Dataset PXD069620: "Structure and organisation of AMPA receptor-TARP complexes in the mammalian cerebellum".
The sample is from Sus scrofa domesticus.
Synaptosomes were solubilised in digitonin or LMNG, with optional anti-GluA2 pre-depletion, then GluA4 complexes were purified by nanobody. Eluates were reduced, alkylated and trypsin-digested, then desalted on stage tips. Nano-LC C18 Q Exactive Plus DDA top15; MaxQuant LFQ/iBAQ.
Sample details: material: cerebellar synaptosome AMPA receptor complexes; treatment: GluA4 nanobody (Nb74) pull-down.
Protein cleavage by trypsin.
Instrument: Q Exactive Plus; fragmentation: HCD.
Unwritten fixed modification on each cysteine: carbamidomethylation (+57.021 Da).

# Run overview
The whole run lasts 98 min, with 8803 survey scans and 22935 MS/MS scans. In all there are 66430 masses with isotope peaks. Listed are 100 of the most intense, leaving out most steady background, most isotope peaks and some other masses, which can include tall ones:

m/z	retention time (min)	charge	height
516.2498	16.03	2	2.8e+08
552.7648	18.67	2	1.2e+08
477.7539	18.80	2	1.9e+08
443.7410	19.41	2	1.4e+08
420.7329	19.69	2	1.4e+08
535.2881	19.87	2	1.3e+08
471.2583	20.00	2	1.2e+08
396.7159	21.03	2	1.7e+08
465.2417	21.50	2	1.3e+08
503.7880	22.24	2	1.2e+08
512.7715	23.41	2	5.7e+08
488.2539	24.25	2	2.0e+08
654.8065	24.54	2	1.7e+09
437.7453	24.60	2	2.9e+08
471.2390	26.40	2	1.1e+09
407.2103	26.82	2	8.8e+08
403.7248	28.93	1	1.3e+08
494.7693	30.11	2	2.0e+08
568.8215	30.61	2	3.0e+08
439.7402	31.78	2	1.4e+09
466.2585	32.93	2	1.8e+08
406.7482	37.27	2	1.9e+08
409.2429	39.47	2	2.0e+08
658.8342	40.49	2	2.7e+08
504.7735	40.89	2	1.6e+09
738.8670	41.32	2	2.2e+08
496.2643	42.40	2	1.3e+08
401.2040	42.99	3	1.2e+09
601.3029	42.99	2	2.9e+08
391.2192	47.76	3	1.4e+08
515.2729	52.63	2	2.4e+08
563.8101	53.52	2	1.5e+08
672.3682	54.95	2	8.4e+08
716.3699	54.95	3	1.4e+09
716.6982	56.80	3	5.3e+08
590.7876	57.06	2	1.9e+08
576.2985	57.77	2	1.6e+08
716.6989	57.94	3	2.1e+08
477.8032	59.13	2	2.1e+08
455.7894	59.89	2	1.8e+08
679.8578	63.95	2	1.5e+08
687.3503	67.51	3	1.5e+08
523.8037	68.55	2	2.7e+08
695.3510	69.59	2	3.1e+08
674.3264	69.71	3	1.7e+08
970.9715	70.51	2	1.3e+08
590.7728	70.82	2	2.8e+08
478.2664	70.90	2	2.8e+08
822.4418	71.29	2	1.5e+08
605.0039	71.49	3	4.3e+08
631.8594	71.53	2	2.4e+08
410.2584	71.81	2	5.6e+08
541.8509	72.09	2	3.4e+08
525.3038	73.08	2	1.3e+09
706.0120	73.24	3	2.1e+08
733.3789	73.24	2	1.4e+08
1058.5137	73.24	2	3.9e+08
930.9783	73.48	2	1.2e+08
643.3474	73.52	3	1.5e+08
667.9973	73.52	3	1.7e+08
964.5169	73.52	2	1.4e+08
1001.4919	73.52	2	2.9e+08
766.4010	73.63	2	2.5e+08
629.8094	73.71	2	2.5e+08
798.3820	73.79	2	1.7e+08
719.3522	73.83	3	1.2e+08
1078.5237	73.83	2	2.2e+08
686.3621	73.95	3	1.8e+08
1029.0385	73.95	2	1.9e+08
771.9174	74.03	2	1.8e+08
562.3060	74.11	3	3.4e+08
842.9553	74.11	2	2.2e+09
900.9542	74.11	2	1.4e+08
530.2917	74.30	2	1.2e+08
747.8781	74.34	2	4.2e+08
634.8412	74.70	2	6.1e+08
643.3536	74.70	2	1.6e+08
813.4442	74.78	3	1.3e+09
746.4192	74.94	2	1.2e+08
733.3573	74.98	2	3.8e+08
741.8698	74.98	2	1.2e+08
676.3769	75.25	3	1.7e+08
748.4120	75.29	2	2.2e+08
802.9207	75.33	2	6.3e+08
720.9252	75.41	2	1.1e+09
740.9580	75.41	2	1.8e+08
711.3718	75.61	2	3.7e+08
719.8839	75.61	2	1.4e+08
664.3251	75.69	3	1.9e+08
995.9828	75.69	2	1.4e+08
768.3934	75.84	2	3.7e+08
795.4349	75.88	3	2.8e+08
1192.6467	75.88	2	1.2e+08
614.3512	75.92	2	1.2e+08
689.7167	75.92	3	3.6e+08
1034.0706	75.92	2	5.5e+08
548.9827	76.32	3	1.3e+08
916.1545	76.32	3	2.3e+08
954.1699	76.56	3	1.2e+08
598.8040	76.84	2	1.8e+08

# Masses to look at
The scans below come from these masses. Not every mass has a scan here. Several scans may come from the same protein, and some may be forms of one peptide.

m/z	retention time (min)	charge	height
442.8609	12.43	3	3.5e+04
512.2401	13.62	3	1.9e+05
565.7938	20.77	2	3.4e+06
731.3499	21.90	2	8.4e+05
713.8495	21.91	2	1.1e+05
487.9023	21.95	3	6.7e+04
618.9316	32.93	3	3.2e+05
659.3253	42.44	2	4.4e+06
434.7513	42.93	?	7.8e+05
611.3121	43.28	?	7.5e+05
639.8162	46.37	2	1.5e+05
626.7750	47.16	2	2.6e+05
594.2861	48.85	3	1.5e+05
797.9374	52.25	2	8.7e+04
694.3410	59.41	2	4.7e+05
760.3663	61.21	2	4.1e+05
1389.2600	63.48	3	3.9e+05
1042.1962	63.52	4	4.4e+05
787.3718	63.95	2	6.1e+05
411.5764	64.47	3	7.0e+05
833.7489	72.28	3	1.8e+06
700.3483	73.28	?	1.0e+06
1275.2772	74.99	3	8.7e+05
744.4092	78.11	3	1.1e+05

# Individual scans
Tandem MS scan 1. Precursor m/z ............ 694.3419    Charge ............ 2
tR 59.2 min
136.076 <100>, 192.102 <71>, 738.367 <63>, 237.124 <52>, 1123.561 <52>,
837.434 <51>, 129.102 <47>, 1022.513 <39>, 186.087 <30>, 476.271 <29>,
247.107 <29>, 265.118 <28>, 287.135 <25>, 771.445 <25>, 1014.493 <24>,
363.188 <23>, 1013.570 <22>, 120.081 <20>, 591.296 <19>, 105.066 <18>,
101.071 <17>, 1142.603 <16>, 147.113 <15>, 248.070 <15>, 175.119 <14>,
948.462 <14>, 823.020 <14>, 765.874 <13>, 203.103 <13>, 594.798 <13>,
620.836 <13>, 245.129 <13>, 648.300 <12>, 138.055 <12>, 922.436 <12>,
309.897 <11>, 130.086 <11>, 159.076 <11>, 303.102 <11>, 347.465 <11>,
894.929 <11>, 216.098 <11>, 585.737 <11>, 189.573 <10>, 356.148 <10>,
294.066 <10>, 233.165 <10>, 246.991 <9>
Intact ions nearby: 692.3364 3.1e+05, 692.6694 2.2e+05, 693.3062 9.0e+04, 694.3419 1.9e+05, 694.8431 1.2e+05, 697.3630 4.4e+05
Possible peptides:
1. YTTGQVFDLSEK (high)
From: COP9 signalosome complex subunit 5 (A0A4X1UW46)
Marked peaks: 147.113: y_1 +K; 363.188: y_3 +SE; 476.271: y_4 +L; 591.296: y_5 +D; 738.367: y_6 +F; 837.434: y_7 +V; 1022.513: y_9 +GQ; 1123.561: y_10 +T; 265.118: b_2 +YT; 129.102: y_1-H2O; 130.086: y_1-NH3; 948.462: y_8-NH3; 247.107: b_2-H2O; 237.124: a_2; 159.076: int TG; 186.087: int GQ; 203.103: int TT; 287.135: int TGQ; 101.071: Imm-Q; 120.081: Imm-F; 136.076: Imm-Y

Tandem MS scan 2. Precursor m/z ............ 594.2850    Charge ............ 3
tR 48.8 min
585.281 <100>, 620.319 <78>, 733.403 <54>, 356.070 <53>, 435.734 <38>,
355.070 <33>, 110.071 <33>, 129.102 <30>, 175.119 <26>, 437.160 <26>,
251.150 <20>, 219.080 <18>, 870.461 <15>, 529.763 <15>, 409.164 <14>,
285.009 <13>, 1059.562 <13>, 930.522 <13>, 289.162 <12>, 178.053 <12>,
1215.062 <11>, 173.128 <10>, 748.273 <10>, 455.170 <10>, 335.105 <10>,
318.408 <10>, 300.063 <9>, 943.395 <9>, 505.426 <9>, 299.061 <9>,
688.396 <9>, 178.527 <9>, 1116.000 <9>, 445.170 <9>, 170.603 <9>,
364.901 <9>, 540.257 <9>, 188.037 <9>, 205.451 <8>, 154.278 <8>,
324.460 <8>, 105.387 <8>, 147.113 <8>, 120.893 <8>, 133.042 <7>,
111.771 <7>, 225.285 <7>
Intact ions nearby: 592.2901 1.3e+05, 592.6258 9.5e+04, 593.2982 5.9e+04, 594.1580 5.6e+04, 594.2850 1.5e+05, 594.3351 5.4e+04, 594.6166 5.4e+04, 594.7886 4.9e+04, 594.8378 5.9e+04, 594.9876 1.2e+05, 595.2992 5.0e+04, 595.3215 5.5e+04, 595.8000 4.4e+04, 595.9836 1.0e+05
Possible peptides: no reliable match

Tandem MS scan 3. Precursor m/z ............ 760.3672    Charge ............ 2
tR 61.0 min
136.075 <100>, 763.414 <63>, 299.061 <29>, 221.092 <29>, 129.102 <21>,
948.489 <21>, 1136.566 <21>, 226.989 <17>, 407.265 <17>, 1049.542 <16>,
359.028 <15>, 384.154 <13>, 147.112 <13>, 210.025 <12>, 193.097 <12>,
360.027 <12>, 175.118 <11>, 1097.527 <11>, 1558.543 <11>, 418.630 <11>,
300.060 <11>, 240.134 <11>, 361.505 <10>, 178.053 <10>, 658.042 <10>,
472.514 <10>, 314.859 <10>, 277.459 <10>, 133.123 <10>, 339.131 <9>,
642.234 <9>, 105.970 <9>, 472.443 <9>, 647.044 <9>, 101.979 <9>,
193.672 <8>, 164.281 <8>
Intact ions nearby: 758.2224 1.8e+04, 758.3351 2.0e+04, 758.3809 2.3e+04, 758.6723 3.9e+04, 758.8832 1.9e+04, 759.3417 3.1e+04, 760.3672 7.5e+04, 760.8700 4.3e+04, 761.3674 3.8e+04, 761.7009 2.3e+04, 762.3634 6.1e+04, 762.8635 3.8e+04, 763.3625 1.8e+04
Possible peptides:
1. YGYSTGQPCVFIK (high)
From: Sodium/potassium-transporting ATPase subunit beta (ATP1B2, A0A8D0NJP2)
Marked peaks: 147.112: y_1 +K; 407.265: y_3 +FI; 763.414: y_6 +PCV; 948.489: y_8 +GQ; 1049.542: y_9 +T; 1136.566: y_10 +S; 221.092: b_2 +YG; 384.154: b_3 +Y; 129.102: y_1-H2O; 193.097: a_2; 136.075: Imm-Y

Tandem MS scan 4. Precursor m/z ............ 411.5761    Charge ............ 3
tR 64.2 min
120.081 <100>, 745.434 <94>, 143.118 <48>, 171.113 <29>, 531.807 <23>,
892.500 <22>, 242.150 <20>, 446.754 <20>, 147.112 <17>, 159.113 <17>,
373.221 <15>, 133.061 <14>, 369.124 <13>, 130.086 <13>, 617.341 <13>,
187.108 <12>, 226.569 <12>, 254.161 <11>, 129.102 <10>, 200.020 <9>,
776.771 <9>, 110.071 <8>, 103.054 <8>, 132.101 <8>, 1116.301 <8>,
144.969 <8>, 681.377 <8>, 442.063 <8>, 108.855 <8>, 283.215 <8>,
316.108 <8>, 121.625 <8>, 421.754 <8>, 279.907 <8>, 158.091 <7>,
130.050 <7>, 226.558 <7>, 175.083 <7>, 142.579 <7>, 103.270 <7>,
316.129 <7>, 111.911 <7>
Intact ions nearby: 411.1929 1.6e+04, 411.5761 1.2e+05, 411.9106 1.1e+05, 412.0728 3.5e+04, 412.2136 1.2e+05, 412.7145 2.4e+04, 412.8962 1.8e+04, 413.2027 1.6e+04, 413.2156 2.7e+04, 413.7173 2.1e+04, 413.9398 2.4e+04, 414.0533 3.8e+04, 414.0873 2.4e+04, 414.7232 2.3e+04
Possible peptides:
1. VAGLFPRPTFK (fairly high)
From: Cleft lip and palate transmembrane protein 1 (A0A8D0W947)
Marked peaks: 147.112: y_1 +K; 745.434: y_6; 373.221: y_6++; 892.500: y_7 +F; 446.754: y_7++; 531.807: y_9++ +GL; 171.113: b_2 +VA; 129.102: y_1-H2O; 130.086: y_1-NH3; 143.118: a_2; 242.150: int AGL; 254.161: int PR; 120.081: Imm-F

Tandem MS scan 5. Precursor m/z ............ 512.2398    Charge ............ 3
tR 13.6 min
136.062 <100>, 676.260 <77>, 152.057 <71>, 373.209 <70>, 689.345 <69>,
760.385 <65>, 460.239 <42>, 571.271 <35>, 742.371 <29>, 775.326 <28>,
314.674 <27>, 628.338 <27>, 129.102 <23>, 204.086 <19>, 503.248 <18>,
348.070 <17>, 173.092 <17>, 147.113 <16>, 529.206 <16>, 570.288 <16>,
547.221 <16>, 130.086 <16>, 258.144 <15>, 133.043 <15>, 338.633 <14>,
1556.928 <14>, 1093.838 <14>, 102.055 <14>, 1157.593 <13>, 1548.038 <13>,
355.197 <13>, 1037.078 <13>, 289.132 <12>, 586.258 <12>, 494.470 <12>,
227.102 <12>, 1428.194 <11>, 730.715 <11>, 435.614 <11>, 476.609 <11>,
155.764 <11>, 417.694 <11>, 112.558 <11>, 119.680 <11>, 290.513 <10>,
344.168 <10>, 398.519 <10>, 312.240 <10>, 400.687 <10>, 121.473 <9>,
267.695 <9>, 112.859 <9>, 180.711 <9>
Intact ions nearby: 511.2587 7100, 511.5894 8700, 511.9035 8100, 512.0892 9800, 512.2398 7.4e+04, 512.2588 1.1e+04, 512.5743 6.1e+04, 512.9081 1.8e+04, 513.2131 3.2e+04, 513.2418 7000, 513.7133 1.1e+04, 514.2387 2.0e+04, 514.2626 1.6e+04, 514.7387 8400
Possible peptides:
1. CKEEEVATQSPEK (high)
From: Trafficking protein particle complex subunit 8 (TRAPPC8, A0A8D1AXS2)
Marked peaks: 147.113: y_1 +K; 373.209: y_3 +PE; 460.239: y_4 +S; 689.345: y_6 +TQ; 760.385: y_7 +A; 289.132: b_2 +CK; 547.221: b_4 +EE; 676.260: b_5 +E; 338.633: b_5++; 775.326: b_6 +V; 129.102: y_1-H2O; 130.086: y_1-NH3; 258.144: y_2-H2O; 355.197: y_3-H2O; 570.288: y_5-H2O; 571.271: y_5-NH3; 742.371: y_7-H2O; 529.206: b_4-H2O; 133.043: a_1; 173.092: int AT; 227.102: int PE; 102.055: Imm-E

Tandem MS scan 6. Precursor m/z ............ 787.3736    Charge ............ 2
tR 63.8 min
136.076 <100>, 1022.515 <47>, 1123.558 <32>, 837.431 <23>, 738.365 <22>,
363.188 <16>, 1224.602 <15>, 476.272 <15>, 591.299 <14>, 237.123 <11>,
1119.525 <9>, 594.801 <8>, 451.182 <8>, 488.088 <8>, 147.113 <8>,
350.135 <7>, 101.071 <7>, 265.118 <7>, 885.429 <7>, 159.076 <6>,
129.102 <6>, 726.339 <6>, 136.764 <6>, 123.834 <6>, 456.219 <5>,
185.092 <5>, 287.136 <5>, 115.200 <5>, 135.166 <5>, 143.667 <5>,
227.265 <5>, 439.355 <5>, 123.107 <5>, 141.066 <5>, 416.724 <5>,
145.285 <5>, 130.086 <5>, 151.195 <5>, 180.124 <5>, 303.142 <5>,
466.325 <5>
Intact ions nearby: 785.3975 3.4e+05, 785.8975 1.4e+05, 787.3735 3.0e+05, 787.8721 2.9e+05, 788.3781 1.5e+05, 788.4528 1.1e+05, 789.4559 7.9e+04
Compared with scan 1, this peptide measures about 186.06 Da heavier. Recurring here: scan 1's y_1, y_3, y_4, y_5, y_6, y_7, y_9 and y_10. Shifted by that mass: that scan's b_2 to 451.182 (b_4 here).
Possible peptides:
1. ADYTTGQVFDLSEK (high)
From: COP9 signalosome complex subunit 5 (A0A4X1UW46)
Marked peaks: 147.113: y_1 +K; 363.188: y_3 +SE; 476.272: y_4 +L; 591.299: y_5 +D; 738.365: y_6 +F; 837.431: y_7 +V; 1022.515: y_9 +GQ; 1123.558: y_10 +T; 1224.602: y_11 +T; 350.135: b_3 +ADY; 451.182: b_4 +T; 129.102: y_1-H2O; 130.086: y_1-NH3; 159.076: a_2; 237.123: int YT-CO; 265.118: int YT; 287.136: int TGQ; 101.071: Imm-Q; 136.076: Imm-Y

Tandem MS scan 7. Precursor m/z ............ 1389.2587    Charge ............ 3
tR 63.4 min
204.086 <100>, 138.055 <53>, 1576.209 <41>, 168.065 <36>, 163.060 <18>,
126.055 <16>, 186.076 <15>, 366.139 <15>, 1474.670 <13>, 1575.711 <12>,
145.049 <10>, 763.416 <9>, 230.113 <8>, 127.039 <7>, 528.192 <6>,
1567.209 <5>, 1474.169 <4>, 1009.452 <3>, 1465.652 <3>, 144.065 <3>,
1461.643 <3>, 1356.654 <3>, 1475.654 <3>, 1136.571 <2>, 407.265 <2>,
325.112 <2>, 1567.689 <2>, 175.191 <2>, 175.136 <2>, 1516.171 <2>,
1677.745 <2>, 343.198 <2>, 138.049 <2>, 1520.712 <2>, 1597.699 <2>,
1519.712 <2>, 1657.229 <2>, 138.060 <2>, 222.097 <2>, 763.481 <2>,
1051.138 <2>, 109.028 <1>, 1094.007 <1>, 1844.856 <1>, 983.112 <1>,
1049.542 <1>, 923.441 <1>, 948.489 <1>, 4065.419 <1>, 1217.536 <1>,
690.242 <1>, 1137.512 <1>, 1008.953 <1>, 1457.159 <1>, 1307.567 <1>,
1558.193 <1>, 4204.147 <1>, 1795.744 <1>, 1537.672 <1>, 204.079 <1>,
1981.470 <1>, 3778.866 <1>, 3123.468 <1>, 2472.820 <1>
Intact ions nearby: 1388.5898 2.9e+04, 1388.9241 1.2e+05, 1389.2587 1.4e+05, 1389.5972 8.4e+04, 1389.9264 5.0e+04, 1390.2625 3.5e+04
Possible peptides:
1. TQLGN(HexNAc2Hex5)CSGIGDSTHYGYSTGQPCVFIK at M+2 (fairly high)
From: Sodium/potassium-transporting ATPase subunit beta (ATP1B2, A0A8D0NJP2)
Marked peaks: 407.265: y_3 +FIK; 763.416: y_6 +PCV; 948.489: y_8 +GQ; 1049.542: y_9 +T; 1136.571: y_10 +S; 1356.654: y_12 +GY; 1519.712: y_13 +Y; 1844.856: y_16 +STH; 1008.953: y_18++ +GD; 1094.007: y_20++ +GI; 1137.512: y_21++ +S; 1217.536: y_22++ +C; 230.113: b_2 +TQ; 343.198: b_3 +L; 138.055: HexNAc fragment oxonium; 144.065: HexNAc fragment oxonium; 168.065: HexNAc-2H2O oxonium; 186.076: HexNAc-H2O oxonium; 204.086: HexNAc oxonium; 366.139: HexHexNAc oxonium; 528.192: Hex2HexNAc oxonium; 983.112: Y0+++; 1474.169: Y0++; 1575.711: Y1++; 1009.452: y_18++ isotope; 1474.670: Y0++ isotope; 1520.712: y_13 isotope; 1576.209: Y1++ isotope

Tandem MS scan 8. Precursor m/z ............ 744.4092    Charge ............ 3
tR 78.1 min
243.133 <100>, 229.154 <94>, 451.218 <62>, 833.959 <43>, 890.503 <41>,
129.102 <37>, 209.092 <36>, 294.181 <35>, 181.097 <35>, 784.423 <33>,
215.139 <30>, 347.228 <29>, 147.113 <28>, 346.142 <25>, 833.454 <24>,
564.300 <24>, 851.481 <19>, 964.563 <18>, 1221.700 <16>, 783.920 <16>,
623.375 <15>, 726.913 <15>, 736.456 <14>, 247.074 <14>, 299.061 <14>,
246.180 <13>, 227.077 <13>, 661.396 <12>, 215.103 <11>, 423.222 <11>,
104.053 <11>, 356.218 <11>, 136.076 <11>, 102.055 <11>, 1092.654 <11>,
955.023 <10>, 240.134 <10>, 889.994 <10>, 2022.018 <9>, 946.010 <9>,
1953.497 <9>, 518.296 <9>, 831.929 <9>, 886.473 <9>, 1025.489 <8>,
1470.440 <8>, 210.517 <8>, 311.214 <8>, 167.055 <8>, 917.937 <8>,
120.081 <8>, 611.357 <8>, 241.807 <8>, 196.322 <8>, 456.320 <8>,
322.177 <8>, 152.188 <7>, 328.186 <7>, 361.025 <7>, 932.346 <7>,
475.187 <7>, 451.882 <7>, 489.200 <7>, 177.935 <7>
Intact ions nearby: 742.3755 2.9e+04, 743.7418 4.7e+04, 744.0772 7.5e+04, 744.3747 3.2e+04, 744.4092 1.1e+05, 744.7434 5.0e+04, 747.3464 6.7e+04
Possible peptides: no confident match

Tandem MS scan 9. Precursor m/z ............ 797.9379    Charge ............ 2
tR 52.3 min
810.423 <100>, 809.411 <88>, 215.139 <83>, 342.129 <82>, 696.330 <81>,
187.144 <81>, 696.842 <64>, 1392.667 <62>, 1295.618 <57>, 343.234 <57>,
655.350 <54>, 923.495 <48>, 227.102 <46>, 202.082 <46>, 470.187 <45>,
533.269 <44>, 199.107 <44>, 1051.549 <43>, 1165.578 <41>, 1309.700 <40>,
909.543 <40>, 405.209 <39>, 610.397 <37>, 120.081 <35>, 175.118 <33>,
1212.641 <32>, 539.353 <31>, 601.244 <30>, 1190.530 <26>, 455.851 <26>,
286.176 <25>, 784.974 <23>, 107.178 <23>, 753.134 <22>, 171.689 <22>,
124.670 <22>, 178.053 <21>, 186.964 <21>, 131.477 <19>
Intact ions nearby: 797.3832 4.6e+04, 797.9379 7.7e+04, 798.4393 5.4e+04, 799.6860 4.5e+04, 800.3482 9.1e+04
Possible peptides:
1. TLAPSSEAEVAPVPVK (fairly high)
From: Microtubule-associated protein (A0A480TI18)
Marked peaks: 343.234: y_3 +PVK; 539.353: y_5 +PV; 610.397: y_6 +A; 909.543: y_9 +AEV; 1212.641: y_12 +SSE; 1309.700: y_13 +P; 655.350: y_13++; 215.139: b_2 +TL; 286.176: b_3 +A; 187.144: a_2; 601.244: int PSSEAE
Probable co-eluting peptide: SNPEDQILYQTER/2 at m/z 796.88, with 175.118: y_1; 202.082: b_2; 405.209: y_3; 533.269: y_4; 696.330: y_5; 809.411: y_6; 1165.578: y_9

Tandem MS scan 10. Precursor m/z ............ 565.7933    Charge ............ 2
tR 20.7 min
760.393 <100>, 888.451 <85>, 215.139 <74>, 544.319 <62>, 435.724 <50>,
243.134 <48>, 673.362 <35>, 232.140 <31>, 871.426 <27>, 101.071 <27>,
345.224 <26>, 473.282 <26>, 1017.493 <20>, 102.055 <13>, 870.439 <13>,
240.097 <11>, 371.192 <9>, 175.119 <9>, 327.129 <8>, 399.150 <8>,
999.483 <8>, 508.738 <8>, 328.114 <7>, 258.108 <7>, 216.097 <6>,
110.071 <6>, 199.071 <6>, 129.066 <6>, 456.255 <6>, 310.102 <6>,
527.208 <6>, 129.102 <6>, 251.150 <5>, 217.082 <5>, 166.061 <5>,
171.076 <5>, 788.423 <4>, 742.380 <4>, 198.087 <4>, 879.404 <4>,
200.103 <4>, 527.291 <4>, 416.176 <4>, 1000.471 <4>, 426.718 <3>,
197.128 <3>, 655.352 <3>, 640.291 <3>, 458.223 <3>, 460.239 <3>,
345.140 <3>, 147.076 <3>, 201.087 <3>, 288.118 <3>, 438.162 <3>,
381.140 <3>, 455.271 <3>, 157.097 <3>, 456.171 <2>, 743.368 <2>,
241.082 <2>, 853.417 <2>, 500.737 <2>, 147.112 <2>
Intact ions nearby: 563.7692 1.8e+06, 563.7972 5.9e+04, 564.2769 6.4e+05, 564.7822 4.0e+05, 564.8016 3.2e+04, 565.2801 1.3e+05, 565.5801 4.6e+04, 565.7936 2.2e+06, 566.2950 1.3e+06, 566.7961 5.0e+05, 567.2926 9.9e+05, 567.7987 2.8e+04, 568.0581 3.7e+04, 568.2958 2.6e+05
Possible peptides:
1. LEQSEAQLGR (high)
From: COP9 signalosome complex subunit 5 (A0A4X1UW46)
Marked peaks: 175.119: y_1 +R; 232.140: y_2 +G; 345.224: y_3 +L; 473.282: y_4 +Q; 544.319: y_5 +A; 673.362: y_6 +E; 760.393: y_7 +S; 888.451: y_8 +Q; 1017.493: y_9 +E; 243.134: b_2 +LE; 371.192: b_3 +Q; 458.223: b_4 +S; 455.271: y_4-H2O; 456.255: y_4-NH3; 527.291: y_5-NH3; 655.352: y_6-H2O; 742.380: y_7-H2O; 743.368: y_7-NH3; 870.439: y_8-H2O; 871.426: y_8-NH3; 435.724: y_8-H2O++; 999.483: y_9-H2O; 1000.471: y_9-NH3; 500.737: y_9-NH3++; 640.291: b_6-H2O; 215.139: a_2; 198.087: int QS-H2O; 199.071: int SE-H2O; 200.103: int AQ; 201.087: int EA; 216.097: int QS; 217.082: int SE; 240.097: int EQ-H2O; 258.108: int EQ; 288.118: int SEA; 327.129: int EQS-H2O; 345.140: int EQS; 416.176: int QSEA; 101.071: Imm-Q; 102.055: Imm-E

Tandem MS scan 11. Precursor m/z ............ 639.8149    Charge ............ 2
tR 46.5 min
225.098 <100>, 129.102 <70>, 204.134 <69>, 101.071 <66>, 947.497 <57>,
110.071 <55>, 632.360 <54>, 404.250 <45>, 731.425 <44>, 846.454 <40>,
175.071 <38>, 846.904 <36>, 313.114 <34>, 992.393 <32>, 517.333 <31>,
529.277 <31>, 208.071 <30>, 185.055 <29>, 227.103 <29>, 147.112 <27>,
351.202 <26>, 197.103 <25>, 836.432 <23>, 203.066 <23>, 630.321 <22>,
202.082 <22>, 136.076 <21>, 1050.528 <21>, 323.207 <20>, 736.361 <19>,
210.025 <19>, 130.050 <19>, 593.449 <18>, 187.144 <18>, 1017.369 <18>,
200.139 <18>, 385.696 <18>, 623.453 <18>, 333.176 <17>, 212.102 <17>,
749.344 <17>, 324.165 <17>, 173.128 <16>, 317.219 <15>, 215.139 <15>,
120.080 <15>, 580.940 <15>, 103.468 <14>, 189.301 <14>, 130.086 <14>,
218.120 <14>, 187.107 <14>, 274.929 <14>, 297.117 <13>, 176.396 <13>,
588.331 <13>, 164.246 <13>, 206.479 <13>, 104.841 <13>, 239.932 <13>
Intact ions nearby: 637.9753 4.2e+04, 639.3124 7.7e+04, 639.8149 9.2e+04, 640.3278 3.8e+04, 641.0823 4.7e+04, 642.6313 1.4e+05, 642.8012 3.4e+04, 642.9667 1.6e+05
Possible peptides:
1. DSQTDVDLSLGK at M+1 (high)
From: Receptor-type tyrosine-protein phosphatase zeta (PTPRZ1, A0A8D1LBF4)
Marked peaks: 147.112: y_1 +K; 204.134: y_2 +G; 317.219: y_3 +L; 404.250: y_4 +S; 517.333: y_5 +L; 632.360: y_6 +D; 731.425: y_7 +V; 846.454: y_8 +D; 947.497: y_9 +T; 203.066: b_2 +DS; 129.102: y_1-H2O; 130.086: y_1-NH3; 187.107: y_2-NH3; 529.277: y_10-H2O++; 185.055: b_2-H2O; 313.114: b_3-H2O; 175.071: a_2; 101.071: Imm-Q

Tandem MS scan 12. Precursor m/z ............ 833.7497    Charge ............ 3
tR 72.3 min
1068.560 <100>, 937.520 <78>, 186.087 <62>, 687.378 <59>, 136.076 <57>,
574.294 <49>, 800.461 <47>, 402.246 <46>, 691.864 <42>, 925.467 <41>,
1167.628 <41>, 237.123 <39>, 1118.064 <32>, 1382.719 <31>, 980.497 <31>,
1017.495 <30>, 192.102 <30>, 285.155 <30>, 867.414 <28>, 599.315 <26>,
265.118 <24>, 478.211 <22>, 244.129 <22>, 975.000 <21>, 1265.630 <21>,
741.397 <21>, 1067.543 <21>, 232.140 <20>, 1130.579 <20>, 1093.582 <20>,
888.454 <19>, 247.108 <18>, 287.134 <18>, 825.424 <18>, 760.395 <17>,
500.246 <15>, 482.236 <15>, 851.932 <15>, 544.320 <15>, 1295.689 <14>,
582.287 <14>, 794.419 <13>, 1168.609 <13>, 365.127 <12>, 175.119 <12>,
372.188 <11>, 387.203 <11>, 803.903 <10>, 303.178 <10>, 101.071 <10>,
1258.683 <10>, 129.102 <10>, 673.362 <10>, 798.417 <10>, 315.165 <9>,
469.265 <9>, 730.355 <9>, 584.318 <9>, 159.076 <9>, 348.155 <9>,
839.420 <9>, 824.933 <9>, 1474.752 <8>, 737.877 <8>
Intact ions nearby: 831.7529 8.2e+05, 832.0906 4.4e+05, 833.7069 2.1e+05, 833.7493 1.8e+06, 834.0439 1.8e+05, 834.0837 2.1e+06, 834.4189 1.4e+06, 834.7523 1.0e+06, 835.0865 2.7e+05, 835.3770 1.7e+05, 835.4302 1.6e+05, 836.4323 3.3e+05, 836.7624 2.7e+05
Compared with scan 1, this peptide measures about 1111.56 Da heavier. The peaks in common include that scan's b_2. Moved by the same mass: scan 1's y_1 to 1258.683 (y_11 here), y_3 to 1474.752 (y_13 here).
Possible peptides:
1. YTTGQVFDLSEKLEQSEAQLGR (high)
From: COP9 signalosome complex subunit 5 (A0A4X1UW46)
Marked peaks: 175.119: y_1 +R; 232.140: y_2 +G; 544.320: y_5 +AQL; 673.362: y_6 +E; 760.395: y_7 +S; 888.454: y_8 +Q; 1017.495: y_9 +E; 1130.579: y_10 +L; 1258.683: y_11 +K; 1474.752: y_13 +SE; 737.877: y_13++; 794.419: y_14++ +L; 851.932: y_15++ +D; 925.467: y_16++ +F; 975.000: y_17++ +V; 1067.543: y_19++ +GQ; 1118.064: y_20++ +T; 265.118: b_2 +YT; 372.188: y_7-NH3++; 500.246: y_9-H2O++; 247.108: b_2-H2O; 348.155: b_3-H2O; 237.123: a_2; 285.155: int GQV; 287.134: int TGQ; 101.071: Imm-Q; 136.076: Imm-Y

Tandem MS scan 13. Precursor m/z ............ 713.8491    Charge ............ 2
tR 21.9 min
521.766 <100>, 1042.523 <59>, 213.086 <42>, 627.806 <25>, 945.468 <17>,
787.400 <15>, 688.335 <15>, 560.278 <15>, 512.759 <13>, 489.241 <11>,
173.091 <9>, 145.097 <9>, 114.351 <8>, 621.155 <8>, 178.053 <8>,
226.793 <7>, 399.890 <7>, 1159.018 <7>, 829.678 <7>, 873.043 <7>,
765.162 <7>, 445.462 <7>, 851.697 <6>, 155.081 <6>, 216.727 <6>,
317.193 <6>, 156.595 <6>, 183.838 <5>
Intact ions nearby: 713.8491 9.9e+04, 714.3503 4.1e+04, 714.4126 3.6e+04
Possible peptides:
1. TAPDPGTVQAGDAAR (high)
From: Synaptogyrin 3 (SYNGR3, A0A8D1D178)
Marked peaks: 317.193: y_3 +AAR; 489.241: y_5 +GD; 560.278: y_6 +A; 688.335: y_7 +Q; 787.400: y_8 +V; 945.468: y_10 +GT; 1042.523: y_11 +P; 521.766: y_11++; 627.806: y_13++ +PD; 173.091: b_2 +TA; 512.759: y_11-H2O++; 155.081: b_2-H2O; 145.097: a_2; 213.086: int PD

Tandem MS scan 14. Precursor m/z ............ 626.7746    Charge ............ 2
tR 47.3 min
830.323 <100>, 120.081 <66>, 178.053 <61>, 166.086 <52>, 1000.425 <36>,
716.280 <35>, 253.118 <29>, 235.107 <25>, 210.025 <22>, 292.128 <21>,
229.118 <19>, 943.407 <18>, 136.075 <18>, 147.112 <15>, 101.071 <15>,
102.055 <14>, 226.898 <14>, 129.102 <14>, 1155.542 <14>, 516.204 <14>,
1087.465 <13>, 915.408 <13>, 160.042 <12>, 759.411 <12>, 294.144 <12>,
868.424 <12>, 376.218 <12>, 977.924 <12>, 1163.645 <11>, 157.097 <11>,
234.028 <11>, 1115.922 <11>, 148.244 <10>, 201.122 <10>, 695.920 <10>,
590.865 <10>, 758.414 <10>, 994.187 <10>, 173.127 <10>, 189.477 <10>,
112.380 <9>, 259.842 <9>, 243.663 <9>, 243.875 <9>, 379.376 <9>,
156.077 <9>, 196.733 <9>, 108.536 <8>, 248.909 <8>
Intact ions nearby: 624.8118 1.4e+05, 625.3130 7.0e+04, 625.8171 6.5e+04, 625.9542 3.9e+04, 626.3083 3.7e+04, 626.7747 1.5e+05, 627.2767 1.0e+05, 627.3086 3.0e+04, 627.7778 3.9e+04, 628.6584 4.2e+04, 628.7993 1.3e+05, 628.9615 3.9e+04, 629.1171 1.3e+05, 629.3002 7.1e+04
Possible peptides:
1. RDEDAENLGSF (high)
From: Sodium/potassium-transporting ATPase subunit beta (ATP1B2, A0A8D0NJP2)
Marked peaks: 166.086: y_1 +F; 253.118: y_2 +S; 516.204: b_4; 716.280: b_6 +AE; 830.323: b_7 +N; 943.407: b_8 +L; 1000.425: b_9 +G; 1087.465: b_10 +S; 235.107: y_2-H2O; 292.128: y_3-H2O; 915.408: a_8; 102.055: Imm-E; 120.081: Imm-F

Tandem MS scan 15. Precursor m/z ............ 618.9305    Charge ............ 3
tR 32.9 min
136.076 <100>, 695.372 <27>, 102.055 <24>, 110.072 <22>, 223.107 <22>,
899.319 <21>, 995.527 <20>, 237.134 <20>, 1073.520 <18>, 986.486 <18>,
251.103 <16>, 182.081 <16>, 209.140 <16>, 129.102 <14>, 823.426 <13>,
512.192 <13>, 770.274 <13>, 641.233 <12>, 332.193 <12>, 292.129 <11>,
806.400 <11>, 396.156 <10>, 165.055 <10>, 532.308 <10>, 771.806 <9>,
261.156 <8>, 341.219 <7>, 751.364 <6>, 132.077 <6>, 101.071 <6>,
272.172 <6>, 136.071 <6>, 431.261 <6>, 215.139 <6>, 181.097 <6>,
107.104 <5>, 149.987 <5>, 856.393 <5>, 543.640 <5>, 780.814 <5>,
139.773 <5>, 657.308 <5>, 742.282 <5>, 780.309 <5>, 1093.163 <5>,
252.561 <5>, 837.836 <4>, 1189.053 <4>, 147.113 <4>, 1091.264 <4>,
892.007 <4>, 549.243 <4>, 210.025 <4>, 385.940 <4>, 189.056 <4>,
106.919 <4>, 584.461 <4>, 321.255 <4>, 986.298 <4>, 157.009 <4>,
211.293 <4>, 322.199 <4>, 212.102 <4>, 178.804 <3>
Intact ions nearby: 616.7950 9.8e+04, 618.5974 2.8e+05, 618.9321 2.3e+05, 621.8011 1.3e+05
Possible peptides: unidentified

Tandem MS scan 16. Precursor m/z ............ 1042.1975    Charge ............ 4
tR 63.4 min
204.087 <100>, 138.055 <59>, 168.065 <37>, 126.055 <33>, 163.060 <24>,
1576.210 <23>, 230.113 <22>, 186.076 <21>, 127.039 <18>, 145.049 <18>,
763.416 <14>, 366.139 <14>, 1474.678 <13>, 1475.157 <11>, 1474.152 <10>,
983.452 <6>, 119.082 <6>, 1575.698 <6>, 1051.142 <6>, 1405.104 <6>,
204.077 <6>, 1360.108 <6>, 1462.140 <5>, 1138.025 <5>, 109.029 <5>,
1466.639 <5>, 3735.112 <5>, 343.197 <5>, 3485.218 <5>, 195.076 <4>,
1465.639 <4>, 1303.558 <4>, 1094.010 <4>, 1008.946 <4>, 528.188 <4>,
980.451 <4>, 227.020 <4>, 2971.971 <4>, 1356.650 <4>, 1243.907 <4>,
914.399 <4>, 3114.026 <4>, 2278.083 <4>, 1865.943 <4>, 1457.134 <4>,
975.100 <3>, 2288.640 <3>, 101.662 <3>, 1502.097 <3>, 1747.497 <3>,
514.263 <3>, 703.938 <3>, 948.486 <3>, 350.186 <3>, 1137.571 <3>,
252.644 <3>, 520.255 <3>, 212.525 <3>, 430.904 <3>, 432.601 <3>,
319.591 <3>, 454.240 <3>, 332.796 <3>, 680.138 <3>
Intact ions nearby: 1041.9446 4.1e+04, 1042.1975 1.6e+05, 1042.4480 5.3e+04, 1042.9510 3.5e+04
Possible peptides:
1. TQLGN(HexNAc2Hex5)CSGIGDSTHYGYSTGQPCVFIK at M+2 (fairly high)
From: Sodium/potassium-transporting ATPase subunit beta (ATP1B2, A0A8D0NJP2)
Marked peaks: 763.416: y_6; 948.486: y_8 +GQ; 1356.650: y_12; 980.451: y_17++; 1008.946: y_18++ +G; 1094.010: y_20++ +GI; 230.113: b_2 +TQ; 343.197: b_3 +L; 514.263: b_5 +GN; 914.399: b_9-NH3; 138.055: HexNAc fragment oxonium; 168.065: HexNAc-2H2O oxonium; 186.076: HexNAc-H2O oxonium; 204.087: HexNAc oxonium; 366.139: HexHexNAc oxonium; 528.188: Hex2HexNAc oxonium; 1474.152: Y0++; 1575.698: Y1++; 520.255: int CVFI; 1576.210: Y1++ isotope

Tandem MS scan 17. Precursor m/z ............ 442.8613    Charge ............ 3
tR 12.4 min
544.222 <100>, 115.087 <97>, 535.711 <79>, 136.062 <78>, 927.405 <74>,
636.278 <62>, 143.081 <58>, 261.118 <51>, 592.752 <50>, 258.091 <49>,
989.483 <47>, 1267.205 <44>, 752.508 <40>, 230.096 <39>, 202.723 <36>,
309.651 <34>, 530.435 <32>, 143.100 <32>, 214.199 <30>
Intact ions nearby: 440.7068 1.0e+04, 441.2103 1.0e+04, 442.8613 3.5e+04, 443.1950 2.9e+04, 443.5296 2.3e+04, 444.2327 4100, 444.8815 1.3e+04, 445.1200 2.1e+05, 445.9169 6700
Possible peptides:
1. AAPCGPHEATCR (fairly high)
From: Basement membrane-specific heparan sulfate proteoglycan core protein (A0A481BCW8)
Marked peaks: 636.278: y_5; 927.405: y_8 +GPH; 544.222: y_9++ +C; 592.752: y_10++ +P; 143.081: b_2 +AA; 535.711: y_9-NH3++; 115.087: a_2; 230.096: int PC-CO; 258.091: int PC

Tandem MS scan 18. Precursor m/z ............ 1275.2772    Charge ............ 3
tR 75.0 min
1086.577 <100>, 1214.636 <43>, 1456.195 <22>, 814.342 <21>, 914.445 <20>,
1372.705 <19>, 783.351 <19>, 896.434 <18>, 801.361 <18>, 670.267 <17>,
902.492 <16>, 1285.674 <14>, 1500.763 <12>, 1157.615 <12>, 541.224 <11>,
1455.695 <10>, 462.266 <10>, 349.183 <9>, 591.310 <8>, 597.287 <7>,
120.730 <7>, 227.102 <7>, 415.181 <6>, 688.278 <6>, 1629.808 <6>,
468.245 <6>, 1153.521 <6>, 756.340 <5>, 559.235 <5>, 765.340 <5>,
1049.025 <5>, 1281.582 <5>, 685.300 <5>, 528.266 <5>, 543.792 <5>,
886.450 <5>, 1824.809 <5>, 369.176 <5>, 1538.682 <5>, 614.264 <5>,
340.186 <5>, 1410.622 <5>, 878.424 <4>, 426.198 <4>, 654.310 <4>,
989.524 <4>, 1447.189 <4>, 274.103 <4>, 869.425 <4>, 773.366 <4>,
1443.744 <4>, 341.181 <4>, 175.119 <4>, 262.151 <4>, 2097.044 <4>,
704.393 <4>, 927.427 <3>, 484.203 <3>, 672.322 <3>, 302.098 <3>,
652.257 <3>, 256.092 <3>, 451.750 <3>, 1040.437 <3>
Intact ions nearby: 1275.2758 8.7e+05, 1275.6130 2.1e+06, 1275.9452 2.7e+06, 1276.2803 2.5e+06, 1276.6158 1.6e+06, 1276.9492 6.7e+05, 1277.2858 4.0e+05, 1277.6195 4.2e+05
Possible peptides: unidentified

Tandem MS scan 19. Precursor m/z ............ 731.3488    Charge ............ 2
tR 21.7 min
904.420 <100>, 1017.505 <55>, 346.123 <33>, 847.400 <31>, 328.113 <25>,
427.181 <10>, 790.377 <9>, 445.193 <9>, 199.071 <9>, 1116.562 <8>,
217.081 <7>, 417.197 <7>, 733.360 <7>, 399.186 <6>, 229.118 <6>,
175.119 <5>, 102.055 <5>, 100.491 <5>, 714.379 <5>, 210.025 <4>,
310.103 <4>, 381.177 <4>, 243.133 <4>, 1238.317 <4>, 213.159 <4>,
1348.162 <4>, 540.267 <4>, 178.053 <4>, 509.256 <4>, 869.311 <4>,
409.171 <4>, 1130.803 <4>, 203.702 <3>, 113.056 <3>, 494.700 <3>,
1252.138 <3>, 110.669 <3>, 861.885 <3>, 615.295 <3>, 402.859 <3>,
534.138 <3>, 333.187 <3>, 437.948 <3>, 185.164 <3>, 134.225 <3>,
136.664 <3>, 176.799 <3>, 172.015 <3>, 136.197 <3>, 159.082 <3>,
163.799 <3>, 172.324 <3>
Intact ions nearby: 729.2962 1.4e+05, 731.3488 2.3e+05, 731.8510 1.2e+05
Possible peptides:
1. ESEVLGGGGGGSAASAR (high)
From: Transporter (SLC6A11, A0A4X1UNC9)
Marked peaks: 175.119: y_1 +R; 333.187: y_3 +SA; 733.360: y_9; 790.377: y_10 +G; 847.400: y_11 +G; 904.420: y_12 +G; 1017.505: y_13 +L; 509.256: y_13++; 1116.562: y_14 +V; 217.081: b_2 +ES; 346.123: b_3 +E; 445.193: b_4 +V; 615.295: b_6 +LG; 199.071: b_2-H2O; 328.113: b_3-H2O; 427.181: b_4-H2O; 540.267: b_5-H2O; 102.055: a_1; 417.197: a_4; 185.164: int VL-CO; 213.159: int VL; 229.118: int EV

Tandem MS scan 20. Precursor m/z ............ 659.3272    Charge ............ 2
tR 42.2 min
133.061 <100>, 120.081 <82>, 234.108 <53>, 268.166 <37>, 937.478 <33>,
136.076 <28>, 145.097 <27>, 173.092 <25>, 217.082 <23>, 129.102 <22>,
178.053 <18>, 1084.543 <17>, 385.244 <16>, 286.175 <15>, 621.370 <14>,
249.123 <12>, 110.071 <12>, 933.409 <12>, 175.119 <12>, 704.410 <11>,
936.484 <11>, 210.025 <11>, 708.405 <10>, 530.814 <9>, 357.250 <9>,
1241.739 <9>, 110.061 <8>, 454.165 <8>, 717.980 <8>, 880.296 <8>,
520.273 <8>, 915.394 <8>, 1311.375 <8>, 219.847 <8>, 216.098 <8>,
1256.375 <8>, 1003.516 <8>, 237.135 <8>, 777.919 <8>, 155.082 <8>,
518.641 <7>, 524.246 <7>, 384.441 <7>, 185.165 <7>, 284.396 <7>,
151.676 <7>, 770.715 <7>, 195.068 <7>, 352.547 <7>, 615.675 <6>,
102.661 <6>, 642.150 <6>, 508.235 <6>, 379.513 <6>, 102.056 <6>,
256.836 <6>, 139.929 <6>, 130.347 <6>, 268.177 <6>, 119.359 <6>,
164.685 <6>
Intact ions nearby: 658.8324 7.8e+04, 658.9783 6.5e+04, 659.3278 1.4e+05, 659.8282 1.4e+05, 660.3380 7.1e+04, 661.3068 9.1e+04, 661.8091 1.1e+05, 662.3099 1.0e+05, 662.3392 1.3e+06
Possible peptides: not identified

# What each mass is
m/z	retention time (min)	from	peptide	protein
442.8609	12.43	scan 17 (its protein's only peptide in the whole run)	AAPCGPHEATCR	Basement membrane-specific heparan sulfate proteoglycan core protein (A0A481BCW8) (rests on one peptide)
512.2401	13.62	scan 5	CKEEEVATQSPEK	TRAPPC8
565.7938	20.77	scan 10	LEQSEAQLGR	COP9 signalosome complex subunit 5 (A0A4X1UW46)
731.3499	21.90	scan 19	ESEVLGGGGGGSAASAR	SLC6A11
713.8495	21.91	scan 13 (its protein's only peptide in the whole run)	TAPDPGTVQAGDAAR	SYNGR3 (rests on one peptide)
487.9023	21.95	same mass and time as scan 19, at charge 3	ESEVLGGGGGGSAASAR	SLC6A11
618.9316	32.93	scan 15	unassigned	-
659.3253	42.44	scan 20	unassigned	-
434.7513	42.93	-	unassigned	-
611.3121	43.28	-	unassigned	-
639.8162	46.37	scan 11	DSQTDVDLSLGK at M+1	PTPRZ1
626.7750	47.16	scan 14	RDEDAENLGSF	ATP1B2
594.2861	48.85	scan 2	unassigned	-
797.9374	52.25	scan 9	TLAPSSEAEVAPVPVK	Microtubule-associated protein (A0A480TI18)
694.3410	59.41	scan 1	YTTGQVFDLSEK	COP9 signalosome complex subunit 5 (A0A4X1UW46)
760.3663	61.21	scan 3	YGYSTGQPCVFIK	ATP1B2
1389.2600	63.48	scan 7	TQLGN(HexNAc2Hex5)CSGIGDSTHYGYSTGQPCVFIK at M+2	ATP1B2
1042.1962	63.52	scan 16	TQLGN(HexNAc2Hex5)CSGIGDSTHYGYSTGQPCVFIK at M+2	ATP1B2
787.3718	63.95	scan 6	ADYTTGQVFDLSEK	COP9 signalosome complex subunit 5 (A0A4X1UW46)
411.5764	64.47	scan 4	VAGLFPRPTFK	Cleft lip and palate transmembrane protein 1 (A0A8D0W947)
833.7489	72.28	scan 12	YTTGQVFDLSEKLEQSEAQLGR	COP9 signalosome complex subunit 5 (A0A4X1UW46)
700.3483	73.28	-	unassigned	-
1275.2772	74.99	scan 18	unassigned	-
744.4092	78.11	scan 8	unassigned	-

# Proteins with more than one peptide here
- Scans 1, 6, 10 and 12: 4 peptides of COP9 signalosome complex subunit 5 (A0A4X1UW46). These scans cover residues 348-371 of its 423 residues.
- Scans 3, 7, 14 and 16: 3 peptides of Sodium/potassium-transporting ATPase subunit beta (ATP1B2, A0A8D0NJP2). These scans cover residues 191-217 and 240-250 of its 326 residues.